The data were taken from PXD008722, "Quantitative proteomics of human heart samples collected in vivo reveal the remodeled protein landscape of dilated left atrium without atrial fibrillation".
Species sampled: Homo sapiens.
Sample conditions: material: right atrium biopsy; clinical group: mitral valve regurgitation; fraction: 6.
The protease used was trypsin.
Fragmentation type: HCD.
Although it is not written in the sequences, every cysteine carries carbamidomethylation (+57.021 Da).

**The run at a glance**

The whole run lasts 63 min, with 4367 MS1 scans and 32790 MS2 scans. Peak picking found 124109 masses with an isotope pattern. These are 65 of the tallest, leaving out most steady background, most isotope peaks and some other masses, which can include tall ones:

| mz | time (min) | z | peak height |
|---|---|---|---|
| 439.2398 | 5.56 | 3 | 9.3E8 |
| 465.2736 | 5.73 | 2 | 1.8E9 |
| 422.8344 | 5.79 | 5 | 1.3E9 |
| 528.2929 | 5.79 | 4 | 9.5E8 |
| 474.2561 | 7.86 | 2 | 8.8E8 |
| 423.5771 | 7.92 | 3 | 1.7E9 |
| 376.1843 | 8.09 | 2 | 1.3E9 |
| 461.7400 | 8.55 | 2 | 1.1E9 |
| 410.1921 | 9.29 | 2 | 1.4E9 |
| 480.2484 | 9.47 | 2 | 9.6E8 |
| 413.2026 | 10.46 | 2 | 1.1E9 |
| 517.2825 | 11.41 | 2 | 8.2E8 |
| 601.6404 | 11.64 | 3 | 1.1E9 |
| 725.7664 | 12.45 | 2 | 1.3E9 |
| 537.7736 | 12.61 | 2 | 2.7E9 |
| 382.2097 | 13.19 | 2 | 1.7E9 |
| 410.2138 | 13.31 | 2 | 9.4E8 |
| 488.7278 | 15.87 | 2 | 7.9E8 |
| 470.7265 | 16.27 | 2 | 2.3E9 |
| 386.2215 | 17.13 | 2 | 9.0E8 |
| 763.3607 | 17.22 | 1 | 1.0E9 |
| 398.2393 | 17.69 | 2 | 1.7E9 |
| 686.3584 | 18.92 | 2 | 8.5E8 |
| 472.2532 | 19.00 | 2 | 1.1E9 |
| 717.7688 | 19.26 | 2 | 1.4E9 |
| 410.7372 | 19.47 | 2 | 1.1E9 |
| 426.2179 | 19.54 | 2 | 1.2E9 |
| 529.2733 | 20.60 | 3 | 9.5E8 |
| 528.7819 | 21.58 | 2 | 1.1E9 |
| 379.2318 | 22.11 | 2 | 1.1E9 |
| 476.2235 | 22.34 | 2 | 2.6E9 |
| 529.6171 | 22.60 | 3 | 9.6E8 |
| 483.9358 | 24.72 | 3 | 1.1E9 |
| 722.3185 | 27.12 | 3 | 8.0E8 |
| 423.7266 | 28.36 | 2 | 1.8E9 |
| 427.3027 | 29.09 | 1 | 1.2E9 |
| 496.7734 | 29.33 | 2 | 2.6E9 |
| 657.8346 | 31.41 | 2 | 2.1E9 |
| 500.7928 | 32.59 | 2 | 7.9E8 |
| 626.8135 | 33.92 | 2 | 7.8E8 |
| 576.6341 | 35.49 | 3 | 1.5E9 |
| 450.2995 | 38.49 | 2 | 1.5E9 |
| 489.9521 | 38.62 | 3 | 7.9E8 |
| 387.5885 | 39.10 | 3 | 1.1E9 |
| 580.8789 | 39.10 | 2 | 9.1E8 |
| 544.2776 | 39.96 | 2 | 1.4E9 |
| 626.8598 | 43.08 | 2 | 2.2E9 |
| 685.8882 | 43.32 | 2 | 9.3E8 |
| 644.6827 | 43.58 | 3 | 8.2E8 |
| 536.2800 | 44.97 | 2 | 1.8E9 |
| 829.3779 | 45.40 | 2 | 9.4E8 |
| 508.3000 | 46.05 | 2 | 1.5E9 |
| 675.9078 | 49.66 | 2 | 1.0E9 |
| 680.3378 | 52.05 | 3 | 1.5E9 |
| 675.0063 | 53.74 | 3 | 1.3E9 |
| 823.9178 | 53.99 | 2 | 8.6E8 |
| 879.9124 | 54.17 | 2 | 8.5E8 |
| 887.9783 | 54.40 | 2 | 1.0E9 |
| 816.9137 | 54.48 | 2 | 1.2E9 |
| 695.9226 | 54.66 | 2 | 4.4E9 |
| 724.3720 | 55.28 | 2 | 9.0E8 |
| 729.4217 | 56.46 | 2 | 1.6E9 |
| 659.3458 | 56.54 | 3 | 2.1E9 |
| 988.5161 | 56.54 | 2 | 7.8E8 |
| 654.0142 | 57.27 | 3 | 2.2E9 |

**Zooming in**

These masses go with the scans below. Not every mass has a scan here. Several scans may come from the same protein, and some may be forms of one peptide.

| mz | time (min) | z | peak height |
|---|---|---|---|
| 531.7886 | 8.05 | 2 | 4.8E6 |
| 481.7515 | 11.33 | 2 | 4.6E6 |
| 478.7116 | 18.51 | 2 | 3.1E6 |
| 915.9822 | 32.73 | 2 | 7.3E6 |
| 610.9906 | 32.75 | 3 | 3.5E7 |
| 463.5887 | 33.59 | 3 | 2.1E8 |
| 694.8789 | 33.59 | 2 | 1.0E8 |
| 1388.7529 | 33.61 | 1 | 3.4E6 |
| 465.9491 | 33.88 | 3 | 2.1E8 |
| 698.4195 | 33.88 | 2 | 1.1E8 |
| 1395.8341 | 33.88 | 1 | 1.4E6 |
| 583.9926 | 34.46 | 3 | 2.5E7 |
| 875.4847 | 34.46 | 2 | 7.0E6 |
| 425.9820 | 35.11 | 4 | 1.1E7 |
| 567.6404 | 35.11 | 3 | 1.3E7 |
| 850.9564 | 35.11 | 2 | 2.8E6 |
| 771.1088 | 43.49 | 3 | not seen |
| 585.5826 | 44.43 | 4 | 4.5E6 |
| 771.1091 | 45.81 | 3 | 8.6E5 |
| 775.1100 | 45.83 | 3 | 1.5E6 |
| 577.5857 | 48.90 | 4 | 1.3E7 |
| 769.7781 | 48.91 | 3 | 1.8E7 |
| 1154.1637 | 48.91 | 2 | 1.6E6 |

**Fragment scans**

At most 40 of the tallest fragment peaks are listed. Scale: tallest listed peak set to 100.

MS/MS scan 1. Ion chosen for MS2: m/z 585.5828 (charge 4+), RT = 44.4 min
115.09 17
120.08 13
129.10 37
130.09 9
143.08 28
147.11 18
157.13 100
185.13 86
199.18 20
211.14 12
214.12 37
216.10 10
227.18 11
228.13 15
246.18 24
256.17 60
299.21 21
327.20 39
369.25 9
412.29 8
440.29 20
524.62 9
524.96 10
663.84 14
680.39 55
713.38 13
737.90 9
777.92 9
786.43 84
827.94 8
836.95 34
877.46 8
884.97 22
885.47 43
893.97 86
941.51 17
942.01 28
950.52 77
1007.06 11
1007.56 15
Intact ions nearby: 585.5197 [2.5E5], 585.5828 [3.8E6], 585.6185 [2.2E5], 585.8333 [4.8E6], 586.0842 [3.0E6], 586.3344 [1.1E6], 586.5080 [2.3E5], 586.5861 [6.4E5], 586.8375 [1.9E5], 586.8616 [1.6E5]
Best candidate: IAAAILNTPDLRKQW[Dioxidation]LQEVK, moderate
Fragment assignments: int AA-CO (115.09); y1-H2O (129.10); y1-NH3 (130.09); int AA (143.08); y1 (147.11); a2 (157.13); b2 (185.13); int IL-CO (199.18); int AAA (214.12); int NT (216.10); int IL (227.18); int LN (228.13); y2 (246.18); b3 (256.17); a4 (299.21); b4 (327.20); int AAIL (369.25); a5 (412.29); b5 (440.29); y12 3+ (524.62); y12 3+ M+1 (524.96); y10 2+ (680.39); y11 2+ (737.90); y12-NH3 2+ (777.92); y12 2+ (786.43); y13 2+ (836.95); y14-H2O 2+ (884.97); y14-NH3 2+ (885.47); y14 2+ (893.97); y15-H2O 2+ (941.51); y15-NH3 2+ (942.01); y15 2+ (950.52); y16 2+ (1007.06); y16 2+ M+1 (1007.56)

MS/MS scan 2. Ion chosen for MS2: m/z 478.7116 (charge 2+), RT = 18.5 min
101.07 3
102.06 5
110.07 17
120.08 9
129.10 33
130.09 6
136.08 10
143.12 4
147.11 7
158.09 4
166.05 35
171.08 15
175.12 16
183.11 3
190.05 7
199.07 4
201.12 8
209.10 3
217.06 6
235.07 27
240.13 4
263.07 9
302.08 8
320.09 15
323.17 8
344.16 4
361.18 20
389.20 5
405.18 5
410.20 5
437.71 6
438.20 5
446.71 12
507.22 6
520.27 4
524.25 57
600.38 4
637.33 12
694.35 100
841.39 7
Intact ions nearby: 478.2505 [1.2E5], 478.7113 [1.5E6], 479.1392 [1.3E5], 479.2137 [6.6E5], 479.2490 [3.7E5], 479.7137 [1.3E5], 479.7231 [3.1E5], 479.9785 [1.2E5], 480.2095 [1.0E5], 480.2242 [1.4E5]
Best candidate: N[Deamidated]M[Oxidation]GLYGER, very high
Fragment assignments: imm E (102.06); imm Y (136.08); y1-NH3 (158.09); y1 (175.12); b2-CH4SO (199.07); a2 (235.07); b2 (263.07); b3-H2O (302.08); b3 (320.09); y3-NH3 (344.16); y3 (361.18); precursor-CH4SO 2+ (446.71); y4-NH3 (507.22); y4 (524.25); y5 (637.33); y6 (694.35); y7 (841.39)

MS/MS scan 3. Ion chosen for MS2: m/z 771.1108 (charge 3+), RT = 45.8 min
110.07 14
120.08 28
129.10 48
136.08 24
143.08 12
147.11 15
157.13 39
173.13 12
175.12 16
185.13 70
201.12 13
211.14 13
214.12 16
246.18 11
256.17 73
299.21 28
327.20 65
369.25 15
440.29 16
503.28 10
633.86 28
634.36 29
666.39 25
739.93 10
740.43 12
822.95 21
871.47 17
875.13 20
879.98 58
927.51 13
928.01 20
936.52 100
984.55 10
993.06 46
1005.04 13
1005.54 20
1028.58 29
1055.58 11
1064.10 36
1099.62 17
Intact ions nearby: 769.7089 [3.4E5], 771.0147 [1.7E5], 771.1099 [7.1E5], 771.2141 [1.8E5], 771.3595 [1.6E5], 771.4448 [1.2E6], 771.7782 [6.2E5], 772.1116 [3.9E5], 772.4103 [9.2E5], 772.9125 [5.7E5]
Best candidate: IAAAILNTPDLRKQW[Trp->Kynurenin]LQEVK, moderate
Fragment assignments: y1-H2O (129.10); int AA (143.08); y1 (147.11); a2 (157.13); b2 (185.13); int AAA (214.12); y2 (246.18); b3 (256.17); a4 (299.21); b4 (327.20); int AAIL (369.25); b5 (440.29); y4 (503.28); y10 2+ (666.39); y13 2+ (822.95); y14-NH3 2+ (871.47); y14 2+ (879.98); y15-H2O 2+ (927.51); y15-NH3 2+ (928.01); y15 2+ (936.52); y16-NH3 2+ (984.55); y16 2+ (993.06); y17 2+ (1028.58); y18-NH3 2+ (1055.58); y18 2+ (1064.10); y19 2+ (1099.62)

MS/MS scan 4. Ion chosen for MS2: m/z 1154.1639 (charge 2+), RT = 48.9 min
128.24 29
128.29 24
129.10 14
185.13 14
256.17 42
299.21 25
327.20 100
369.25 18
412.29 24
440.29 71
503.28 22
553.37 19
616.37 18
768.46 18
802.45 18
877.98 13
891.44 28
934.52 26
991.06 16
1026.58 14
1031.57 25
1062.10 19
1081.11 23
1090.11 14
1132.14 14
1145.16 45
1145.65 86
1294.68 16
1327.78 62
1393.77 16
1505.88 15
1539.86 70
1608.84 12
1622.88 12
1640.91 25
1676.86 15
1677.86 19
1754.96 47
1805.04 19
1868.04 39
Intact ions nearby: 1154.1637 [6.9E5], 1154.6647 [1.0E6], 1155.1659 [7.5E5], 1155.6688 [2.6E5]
Best candidate: IAAAILNTPDLRKQWLQEVK, very high
Fragment assignments: y1-H2O (129.10); b2 (185.13); b3 (256.17); a4 (299.21); b4 (327.20); int AAIL (369.25); a5 (412.29); b5 (440.29); y4 (503.28); b6 (553.37); y5 (616.37); b8 (768.46); y6 (802.45); y14 2+ (877.98); y15 2+ (934.52); y16 2+ (991.06); y17 2+ (1026.58); b18 2+ (1031.57); y18 2+ (1062.10); b19 2+ (1081.11); precursor-H2O 2+ (1145.16); precursor-NH3 2+ (1145.65); y10 (1327.78); b14 (1505.88); y12 (1539.86); y13 (1640.91); y14 (1754.96); b16 (1805.04); y15 (1868.04)

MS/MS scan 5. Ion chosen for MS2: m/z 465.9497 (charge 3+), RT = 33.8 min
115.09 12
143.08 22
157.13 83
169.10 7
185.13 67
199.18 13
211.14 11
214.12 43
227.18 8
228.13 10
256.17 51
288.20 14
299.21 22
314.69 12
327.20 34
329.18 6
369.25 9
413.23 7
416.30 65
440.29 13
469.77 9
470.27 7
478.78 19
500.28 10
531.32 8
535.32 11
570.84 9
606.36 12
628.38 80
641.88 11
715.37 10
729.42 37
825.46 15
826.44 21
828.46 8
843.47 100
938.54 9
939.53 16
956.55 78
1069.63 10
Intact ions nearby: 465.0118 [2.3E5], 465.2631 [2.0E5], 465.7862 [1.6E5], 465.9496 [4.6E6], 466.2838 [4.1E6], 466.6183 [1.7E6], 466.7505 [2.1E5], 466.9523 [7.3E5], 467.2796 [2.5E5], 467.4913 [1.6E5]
Relative to scan 4, the neutral mass is about 911.49 Da lighter. Recurring here: scan 4's b2, b3, b4 and b5. Moved by the same mass: that scan's y10 to 416.30 (y3 here), y12 to 628.38 (y5 here), y13 to 729.42 (y6 here), y14 to 843.47 (y7 here), y15 to 956.55 (y8 here).
Best candidate: IAAAILNTPDLRK, very high
Fragment assignments: int AA-CO (115.09); int AA (143.08); a2 (157.13); b2 (185.13); int IL-CO (199.18); int AAA (214.12); int IL (227.18); int LN (228.13); b3 (256.17); a4 (299.21); y5 2+ (314.69); b4 (327.20); int LNT (329.18); int AAIL (369.25); y7-H2O 2+ (413.23); y3 (416.30); b5 (440.29); y8-H2O 2+ (469.77); y8-NH3 2+ (470.27); y8 2+ (478.78); y4 (531.32); y9 2+ (535.32); y10 2+ (570.84); y11 2+ (606.36); y5 (628.38); y12 2+ (641.88); y6 (729.42); y7-H2O (825.46); y7-NH3 (826.44); y7 (843.47); y8-H2O (938.54); y8-NH3 (939.53); y8 (956.55); y9 (1069.63)

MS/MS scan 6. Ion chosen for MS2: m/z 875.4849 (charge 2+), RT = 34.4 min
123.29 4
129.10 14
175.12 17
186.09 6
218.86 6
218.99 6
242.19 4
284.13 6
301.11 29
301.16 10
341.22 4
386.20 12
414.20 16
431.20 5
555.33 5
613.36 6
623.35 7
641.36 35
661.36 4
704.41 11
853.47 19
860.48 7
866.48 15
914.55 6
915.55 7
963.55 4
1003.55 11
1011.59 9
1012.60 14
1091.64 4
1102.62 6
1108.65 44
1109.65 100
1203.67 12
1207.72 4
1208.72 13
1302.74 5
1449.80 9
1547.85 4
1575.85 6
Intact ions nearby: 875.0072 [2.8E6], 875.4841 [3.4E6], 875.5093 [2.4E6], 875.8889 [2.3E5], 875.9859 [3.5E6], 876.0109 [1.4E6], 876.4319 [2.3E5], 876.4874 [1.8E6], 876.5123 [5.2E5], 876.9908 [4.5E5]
Best candidate: SGRFVTVQTISGTGALR, high
Fragment assignments: y1 (175.12); b3-NH3 (284.13); b3 (301.16); b4-NH3 (431.20); y7 (661.36); precursor-H2O 2+ (866.48); y10 (1003.55); y11 (1102.62); y12 (1203.67); y13 (1302.74); y14 (1449.80); a16 (1547.85); b16 (1575.85)
Looks chimeric with: GQDIKVPPPLPQFGKK (2+), giving b2 (186.09); b3 (301.11); b4 (414.20); b6 (641.36); y6 (704.41); y8 (914.55); y9 (1011.59); y10 (1108.65); y11 (1207.72)

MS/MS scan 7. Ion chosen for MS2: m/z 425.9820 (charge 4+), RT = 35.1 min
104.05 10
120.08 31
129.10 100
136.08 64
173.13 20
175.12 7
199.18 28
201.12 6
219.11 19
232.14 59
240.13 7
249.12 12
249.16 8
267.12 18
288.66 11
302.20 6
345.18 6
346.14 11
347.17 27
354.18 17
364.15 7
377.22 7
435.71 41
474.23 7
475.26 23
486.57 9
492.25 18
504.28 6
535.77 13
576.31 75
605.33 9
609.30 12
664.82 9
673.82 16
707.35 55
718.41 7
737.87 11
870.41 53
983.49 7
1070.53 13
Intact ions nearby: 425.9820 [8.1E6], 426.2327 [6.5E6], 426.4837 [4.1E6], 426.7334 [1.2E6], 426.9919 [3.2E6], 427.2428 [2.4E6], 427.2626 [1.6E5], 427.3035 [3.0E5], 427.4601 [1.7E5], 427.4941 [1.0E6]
Best candidate: LIKEFSIYMTKDGR, very high
Fragment assignments: imm M (104.05); imm F (120.08); imm Y (136.08); int SI-CO (173.13); y1 (175.12); a2 (199.18); int SI (201.12); y2 (232.14); y5 2+ (288.66); y6-H2O 2+ (345.18); int EFS-H2O (346.14); y3 (347.17); y6 2+ (354.18); int EFS (364.15); y7 2+ (435.71); y4 (475.26); y8 2+ (492.25); y9 2+ (535.77); y5 (576.31); y10 2+ (609.30); y11-H2O 2+ (664.82); y11 2+ (673.82); y6 (707.35); b6 (718.41); y12 2+ (737.87); y7 (870.41); y8 (983.49); y9 (1070.53)

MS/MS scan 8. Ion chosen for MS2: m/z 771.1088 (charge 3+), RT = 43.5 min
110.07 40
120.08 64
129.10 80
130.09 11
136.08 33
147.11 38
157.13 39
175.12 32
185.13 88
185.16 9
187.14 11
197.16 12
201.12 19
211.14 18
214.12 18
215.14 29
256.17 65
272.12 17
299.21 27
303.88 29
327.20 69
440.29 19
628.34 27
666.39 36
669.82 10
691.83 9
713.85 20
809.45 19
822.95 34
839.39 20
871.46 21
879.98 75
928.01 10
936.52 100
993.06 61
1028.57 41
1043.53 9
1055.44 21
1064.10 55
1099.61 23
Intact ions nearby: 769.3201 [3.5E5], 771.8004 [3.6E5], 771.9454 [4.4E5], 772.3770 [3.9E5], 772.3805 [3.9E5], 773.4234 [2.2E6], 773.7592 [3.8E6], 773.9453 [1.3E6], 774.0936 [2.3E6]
Best candidate: IAAAILNTPDLRKQW[Trp->Kynurenin]LQEVK, very low
Fragment assignments: y1-H2O (129.10); y1-NH3 (130.09); y1 (147.11); a2 (157.13); b2 (185.13); int AAA (214.12); b3 (256.17); a4 (299.21); b4 (327.20); b5 (440.29); y10 2+ (666.39); y13 2+ (822.95); y14-NH3 2+ (871.46); y14 2+ (879.98); y15-NH3 2+ (928.01); y15 2+ (936.52); y16 2+ (993.06); y17 2+ (1028.57); y18 2+ (1064.10); y19 2+ (1099.61)

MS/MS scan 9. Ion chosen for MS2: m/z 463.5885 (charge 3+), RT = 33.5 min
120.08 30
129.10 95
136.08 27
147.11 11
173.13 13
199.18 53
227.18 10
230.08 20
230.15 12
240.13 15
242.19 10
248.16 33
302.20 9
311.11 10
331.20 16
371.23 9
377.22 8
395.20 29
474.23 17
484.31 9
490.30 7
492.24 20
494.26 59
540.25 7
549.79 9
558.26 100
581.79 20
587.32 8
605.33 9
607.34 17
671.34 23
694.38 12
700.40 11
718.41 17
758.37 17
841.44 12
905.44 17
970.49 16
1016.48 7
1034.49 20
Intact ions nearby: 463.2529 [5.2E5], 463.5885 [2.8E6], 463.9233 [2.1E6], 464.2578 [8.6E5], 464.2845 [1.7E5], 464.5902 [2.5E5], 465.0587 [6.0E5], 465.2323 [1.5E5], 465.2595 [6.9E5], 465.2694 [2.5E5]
Against scan 7, the neutral mass is about 312.16 Da lighter. The peaks in common include that scan's b6. Moved by the same mass, divided by the ion's charge: that scan's y6 to 395.20 (y3 here), y7 to 558.26 (y4 here), y8 to 671.34 (y5 here), y9 to 758.37 (y6 here), y12 2+ to 581.79 (y9 2+ here).
Best candidate: LIKEFSIYM[Oxidation]TK, very high
Fragment assignments: imm F (120.08); y1-H2O (129.10); imm Y (136.08); y1 (147.11); a2 (199.18); b2 (227.18); y2-H2O (230.15); int IK (242.19); y2 (248.16); int YM[Oxidation] (311.11); y3-CH4SO (331.20); int IKE (371.23); y3 (395.20); b4 (484.31); int KEFS (492.24); y4-CH4SO (494.26); y4-H2O (540.25); y9-CH4SO 2+ (549.79); y4 (558.26); y9 2+ (581.79); y5-CH4SO (607.34); y5 (671.34); y6-CH4SO (694.38); b6-H2O (700.40); b6 (718.41); y6 (758.37); y7-CH4SO (841.44); y7 (905.44); y8-CH4SO (970.49); y8-H2O (1016.48); y8 (1034.49)

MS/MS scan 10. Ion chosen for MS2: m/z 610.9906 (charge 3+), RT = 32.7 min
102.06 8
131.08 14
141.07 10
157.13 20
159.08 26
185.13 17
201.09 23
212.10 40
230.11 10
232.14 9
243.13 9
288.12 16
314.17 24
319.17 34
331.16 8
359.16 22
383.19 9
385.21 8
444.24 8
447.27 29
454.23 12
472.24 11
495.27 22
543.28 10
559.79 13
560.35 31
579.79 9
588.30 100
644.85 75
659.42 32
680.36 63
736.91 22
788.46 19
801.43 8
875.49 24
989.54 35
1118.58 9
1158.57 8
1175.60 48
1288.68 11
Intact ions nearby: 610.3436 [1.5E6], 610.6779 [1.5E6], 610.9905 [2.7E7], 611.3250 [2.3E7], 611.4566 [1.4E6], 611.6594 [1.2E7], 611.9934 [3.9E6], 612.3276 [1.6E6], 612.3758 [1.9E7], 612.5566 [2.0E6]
Best candidate: ASAELALGENSEVLKSGR, very high
Fragment assignments: imm E (102.06); a2 (131.08); b2-H2O (141.07); int LA-CO (157.13); b2 (159.08); int LA (185.13); int AE (201.09); b3-H2O (212.10); b3 (230.11); y2 (232.14); int EL (243.13); int SAE (288.12); int AEL (314.17); y3 (319.17); a4 (331.16); b4 (359.16); int AELA (385.21); a5 (444.24); y4 (447.27); b5-H2O (454.23); b5 (472.24); y9 2+ (495.27); b6 (543.28); y10 2+ (559.79); y5 (560.35); y11-NH3 2+ (579.79); y11 2+ (588.30); y12 2+ (644.85); y6 (659.42); y13 2+ (680.36); y14 2+ (736.91); y7 (788.46); y15 2+ (801.43); y8 (875.49); y9 (989.54); y10 (1118.58); y11-NH3 (1158.57); y11 (1175.60); y12 (1288.68)

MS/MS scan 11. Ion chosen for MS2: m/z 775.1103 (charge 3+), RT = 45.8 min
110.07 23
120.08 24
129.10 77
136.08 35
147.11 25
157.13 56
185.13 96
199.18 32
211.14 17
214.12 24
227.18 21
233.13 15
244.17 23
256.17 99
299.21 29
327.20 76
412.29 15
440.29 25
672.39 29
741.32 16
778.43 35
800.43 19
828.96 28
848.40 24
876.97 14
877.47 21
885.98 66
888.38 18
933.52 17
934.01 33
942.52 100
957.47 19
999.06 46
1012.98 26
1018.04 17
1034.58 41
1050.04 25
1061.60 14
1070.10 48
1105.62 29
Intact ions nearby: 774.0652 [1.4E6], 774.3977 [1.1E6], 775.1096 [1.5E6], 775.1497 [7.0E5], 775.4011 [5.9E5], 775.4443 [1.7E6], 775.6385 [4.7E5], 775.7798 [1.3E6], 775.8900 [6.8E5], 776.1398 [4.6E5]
Compared with scan 4, this peptide measures about 16.00 Da heavier. Shared peaks include that scan's b2, b3, b4 and b5. Moved by the same mass, divided by the ion's charge: scan 4's y14 2+ to 885.98, y15 2+ to 942.52, y16 2+ to 999.06, y17 2+ to 1034.58, y18 2+ to 1070.10.
Best candidate: IAAAILNTPDLRKQW[Oxidation]LQEVK, moderate
Fragment assignments: y1-H2O (129.10); y1 (147.11); a2 (157.13); b2 (185.13); int IL-CO (199.18); int AAA (214.12); int IL (227.18); b3 (256.17); a4 (299.21); b4 (327.20); a5 (412.29); b5 (440.29); y10 2+ (672.39); y12 2+ (778.43); y6-H2O (800.43); y13 2+ (828.96); y14-H2O 2+ (876.97); y14-NH3 2+ (877.47); y14 2+ (885.98); y15-H2O 2+ (933.52); y15-NH3 2+ (934.01); y15 2+ (942.52); y16 2+ (999.06); y17 2+ (1034.58); y18 2+ (1070.10); y19 2+ (1105.62)

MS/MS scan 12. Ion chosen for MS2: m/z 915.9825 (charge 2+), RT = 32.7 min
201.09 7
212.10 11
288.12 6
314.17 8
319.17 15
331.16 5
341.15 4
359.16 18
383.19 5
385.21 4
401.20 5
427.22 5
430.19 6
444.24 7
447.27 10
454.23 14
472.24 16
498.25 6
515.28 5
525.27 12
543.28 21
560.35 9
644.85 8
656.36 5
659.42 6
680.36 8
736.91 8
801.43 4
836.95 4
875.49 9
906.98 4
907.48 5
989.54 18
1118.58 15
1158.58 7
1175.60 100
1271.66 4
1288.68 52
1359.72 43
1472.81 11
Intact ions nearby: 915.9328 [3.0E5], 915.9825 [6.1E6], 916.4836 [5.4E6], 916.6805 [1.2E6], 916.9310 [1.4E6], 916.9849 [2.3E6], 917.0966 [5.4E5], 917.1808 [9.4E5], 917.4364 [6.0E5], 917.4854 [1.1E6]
Same neutral mass as scan 10, in a different charge state and at about the same time. Shared peaks include that scan's y9, y10, y11, y12, y12 2+, y13 2+, y14 2+ and y15 2+.
Best candidate: ASAELALGENSEVLKSGR, very high
Fragment assignments: int AE (201.09); b3-H2O (212.10); int SAE (288.12); int AEL (314.17); y3 (319.17); a4 (331.16); b4-H2O (341.15); b4 (359.16); int AELA (385.21); int SAEL (401.20); int NSEV (430.19); a5 (444.24); y4 (447.27); b5-H2O (454.23); b5 (472.24); a6 (515.28); b6-H2O (525.27); b6 (543.28); y5 (560.35); y12 2+ (644.85); b7 (656.36); y6 (659.42); y13 2+ (680.36); y14 2+ (736.91); y15 2+ (801.43); y16 2+ (836.95); y8 (875.49); precursor-H2O 2+ (906.98); precursor-NH3 2+ (907.48); y9 (989.54); y10 (1118.58); y11-NH3 (1158.58); y11 (1175.60); y12-NH3 (1271.66); y12 (1288.68); y13 (1359.72); y14 (1472.81)

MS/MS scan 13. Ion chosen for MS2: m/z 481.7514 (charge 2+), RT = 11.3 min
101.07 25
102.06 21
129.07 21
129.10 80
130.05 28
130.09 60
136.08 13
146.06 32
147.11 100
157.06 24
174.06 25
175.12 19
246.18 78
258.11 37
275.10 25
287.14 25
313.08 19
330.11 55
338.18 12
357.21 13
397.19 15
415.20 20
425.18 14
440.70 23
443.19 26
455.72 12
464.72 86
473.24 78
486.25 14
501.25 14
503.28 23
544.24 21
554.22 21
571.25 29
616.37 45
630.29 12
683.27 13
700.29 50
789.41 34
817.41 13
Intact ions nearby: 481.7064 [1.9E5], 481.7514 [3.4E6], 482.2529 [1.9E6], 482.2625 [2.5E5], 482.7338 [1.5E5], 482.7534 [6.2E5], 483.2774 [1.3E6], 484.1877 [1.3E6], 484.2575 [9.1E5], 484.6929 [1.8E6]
Best candidate: QW[Dioxidation]LQEVK, high
Fragment assignments: a1 (101.07); imm E (102.06); y1-H2O (129.10); y1-NH3 (130.09); y1 (147.11); y2 (246.18); int QE (258.11); b2-NH3 (330.11); y3-H2O (357.21); b3-NH3 (443.19); precursor-NH3 2+ (473.24); y4-NH3 (486.25); y4 (503.28); b4-NH3 (571.25); y5 (616.37); b5-NH3 (700.29); y6-NH3 (817.41)

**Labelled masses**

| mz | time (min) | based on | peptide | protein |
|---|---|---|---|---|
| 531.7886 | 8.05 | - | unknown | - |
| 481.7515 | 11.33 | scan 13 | QW[Dioxidation]LQEVK | GOT2 |
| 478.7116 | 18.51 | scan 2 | N[Deamidated]M[Oxidation]GLYGER | GOT2 |
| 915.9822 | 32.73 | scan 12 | ASAELALGENSEVLKSGR | GOT2 |
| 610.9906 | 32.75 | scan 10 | ASAELALGENSEVLKSGR | GOT2 |
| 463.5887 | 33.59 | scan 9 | LIKEFSIYM[Oxidation]TK | GOT2 |
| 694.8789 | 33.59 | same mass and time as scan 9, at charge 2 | LIKEFSIYM[Oxidation]TK | GOT2 |
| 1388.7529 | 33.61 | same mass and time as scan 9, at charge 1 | LIKEFSIYM[Oxidation]TK | GOT2 |
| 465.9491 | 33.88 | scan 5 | IAAAILNTPDLRK | GOT2 |
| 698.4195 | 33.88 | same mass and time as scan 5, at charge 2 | IAAAILNTPDLRK | GOT2 |
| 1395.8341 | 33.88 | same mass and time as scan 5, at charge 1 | IAAAILNTPDLRK | GOT2 |
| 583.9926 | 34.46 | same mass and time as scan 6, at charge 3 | SGRFVTVQTISGTGALR | GOT2 |
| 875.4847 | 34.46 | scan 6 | SGRFVTVQTISGTGALR | GOT2 |
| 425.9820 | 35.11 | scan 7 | LIKEFSIYMTKDGR | GOT2 |
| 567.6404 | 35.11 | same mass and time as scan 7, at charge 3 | LIKEFSIYMTKDGR | GOT2 |
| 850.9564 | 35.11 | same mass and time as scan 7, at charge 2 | LIKEFSIYMTKDGR | GOT2 |
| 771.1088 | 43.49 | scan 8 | IAAAILNTPDLRKQW[Trp->Kynurenin]LQEVK (only a guess) | GOT2, if the peptide is right |
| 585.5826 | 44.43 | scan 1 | IAAAILNTPDLRKQW[Dioxidation]LQEVK (uncertain) | GOT2, if the peptide is right |
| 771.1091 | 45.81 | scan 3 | IAAAILNTPDLRKQW[Trp->Kynurenin]LQEVK (uncertain) | GOT2, if the peptide is right |
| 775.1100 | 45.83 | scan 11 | IAAAILNTPDLRKQW[Oxidation]LQEVK (uncertain) | GOT2, if the peptide is right |
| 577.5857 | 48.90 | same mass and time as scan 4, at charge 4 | IAAAILNTPDLRKQWLQEVK | GOT2 |
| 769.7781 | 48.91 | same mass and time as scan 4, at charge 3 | IAAAILNTPDLRKQWLQEVK | GOT2 |
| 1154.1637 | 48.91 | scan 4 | IAAAILNTPDLRKQWLQEVK | GOT2 |

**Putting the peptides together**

- Scans 2, 4, 5, 6, 7, 9, 10, 12 and 13: 8 peptides of Aspartate aminotransferase, mitochondrial (GOT2, P00505). These scans cover residues 108-139, 280-287, 326-345 and 394-407 of its 430 residues. Scans 1, 3, 8 and 11 may belong here too.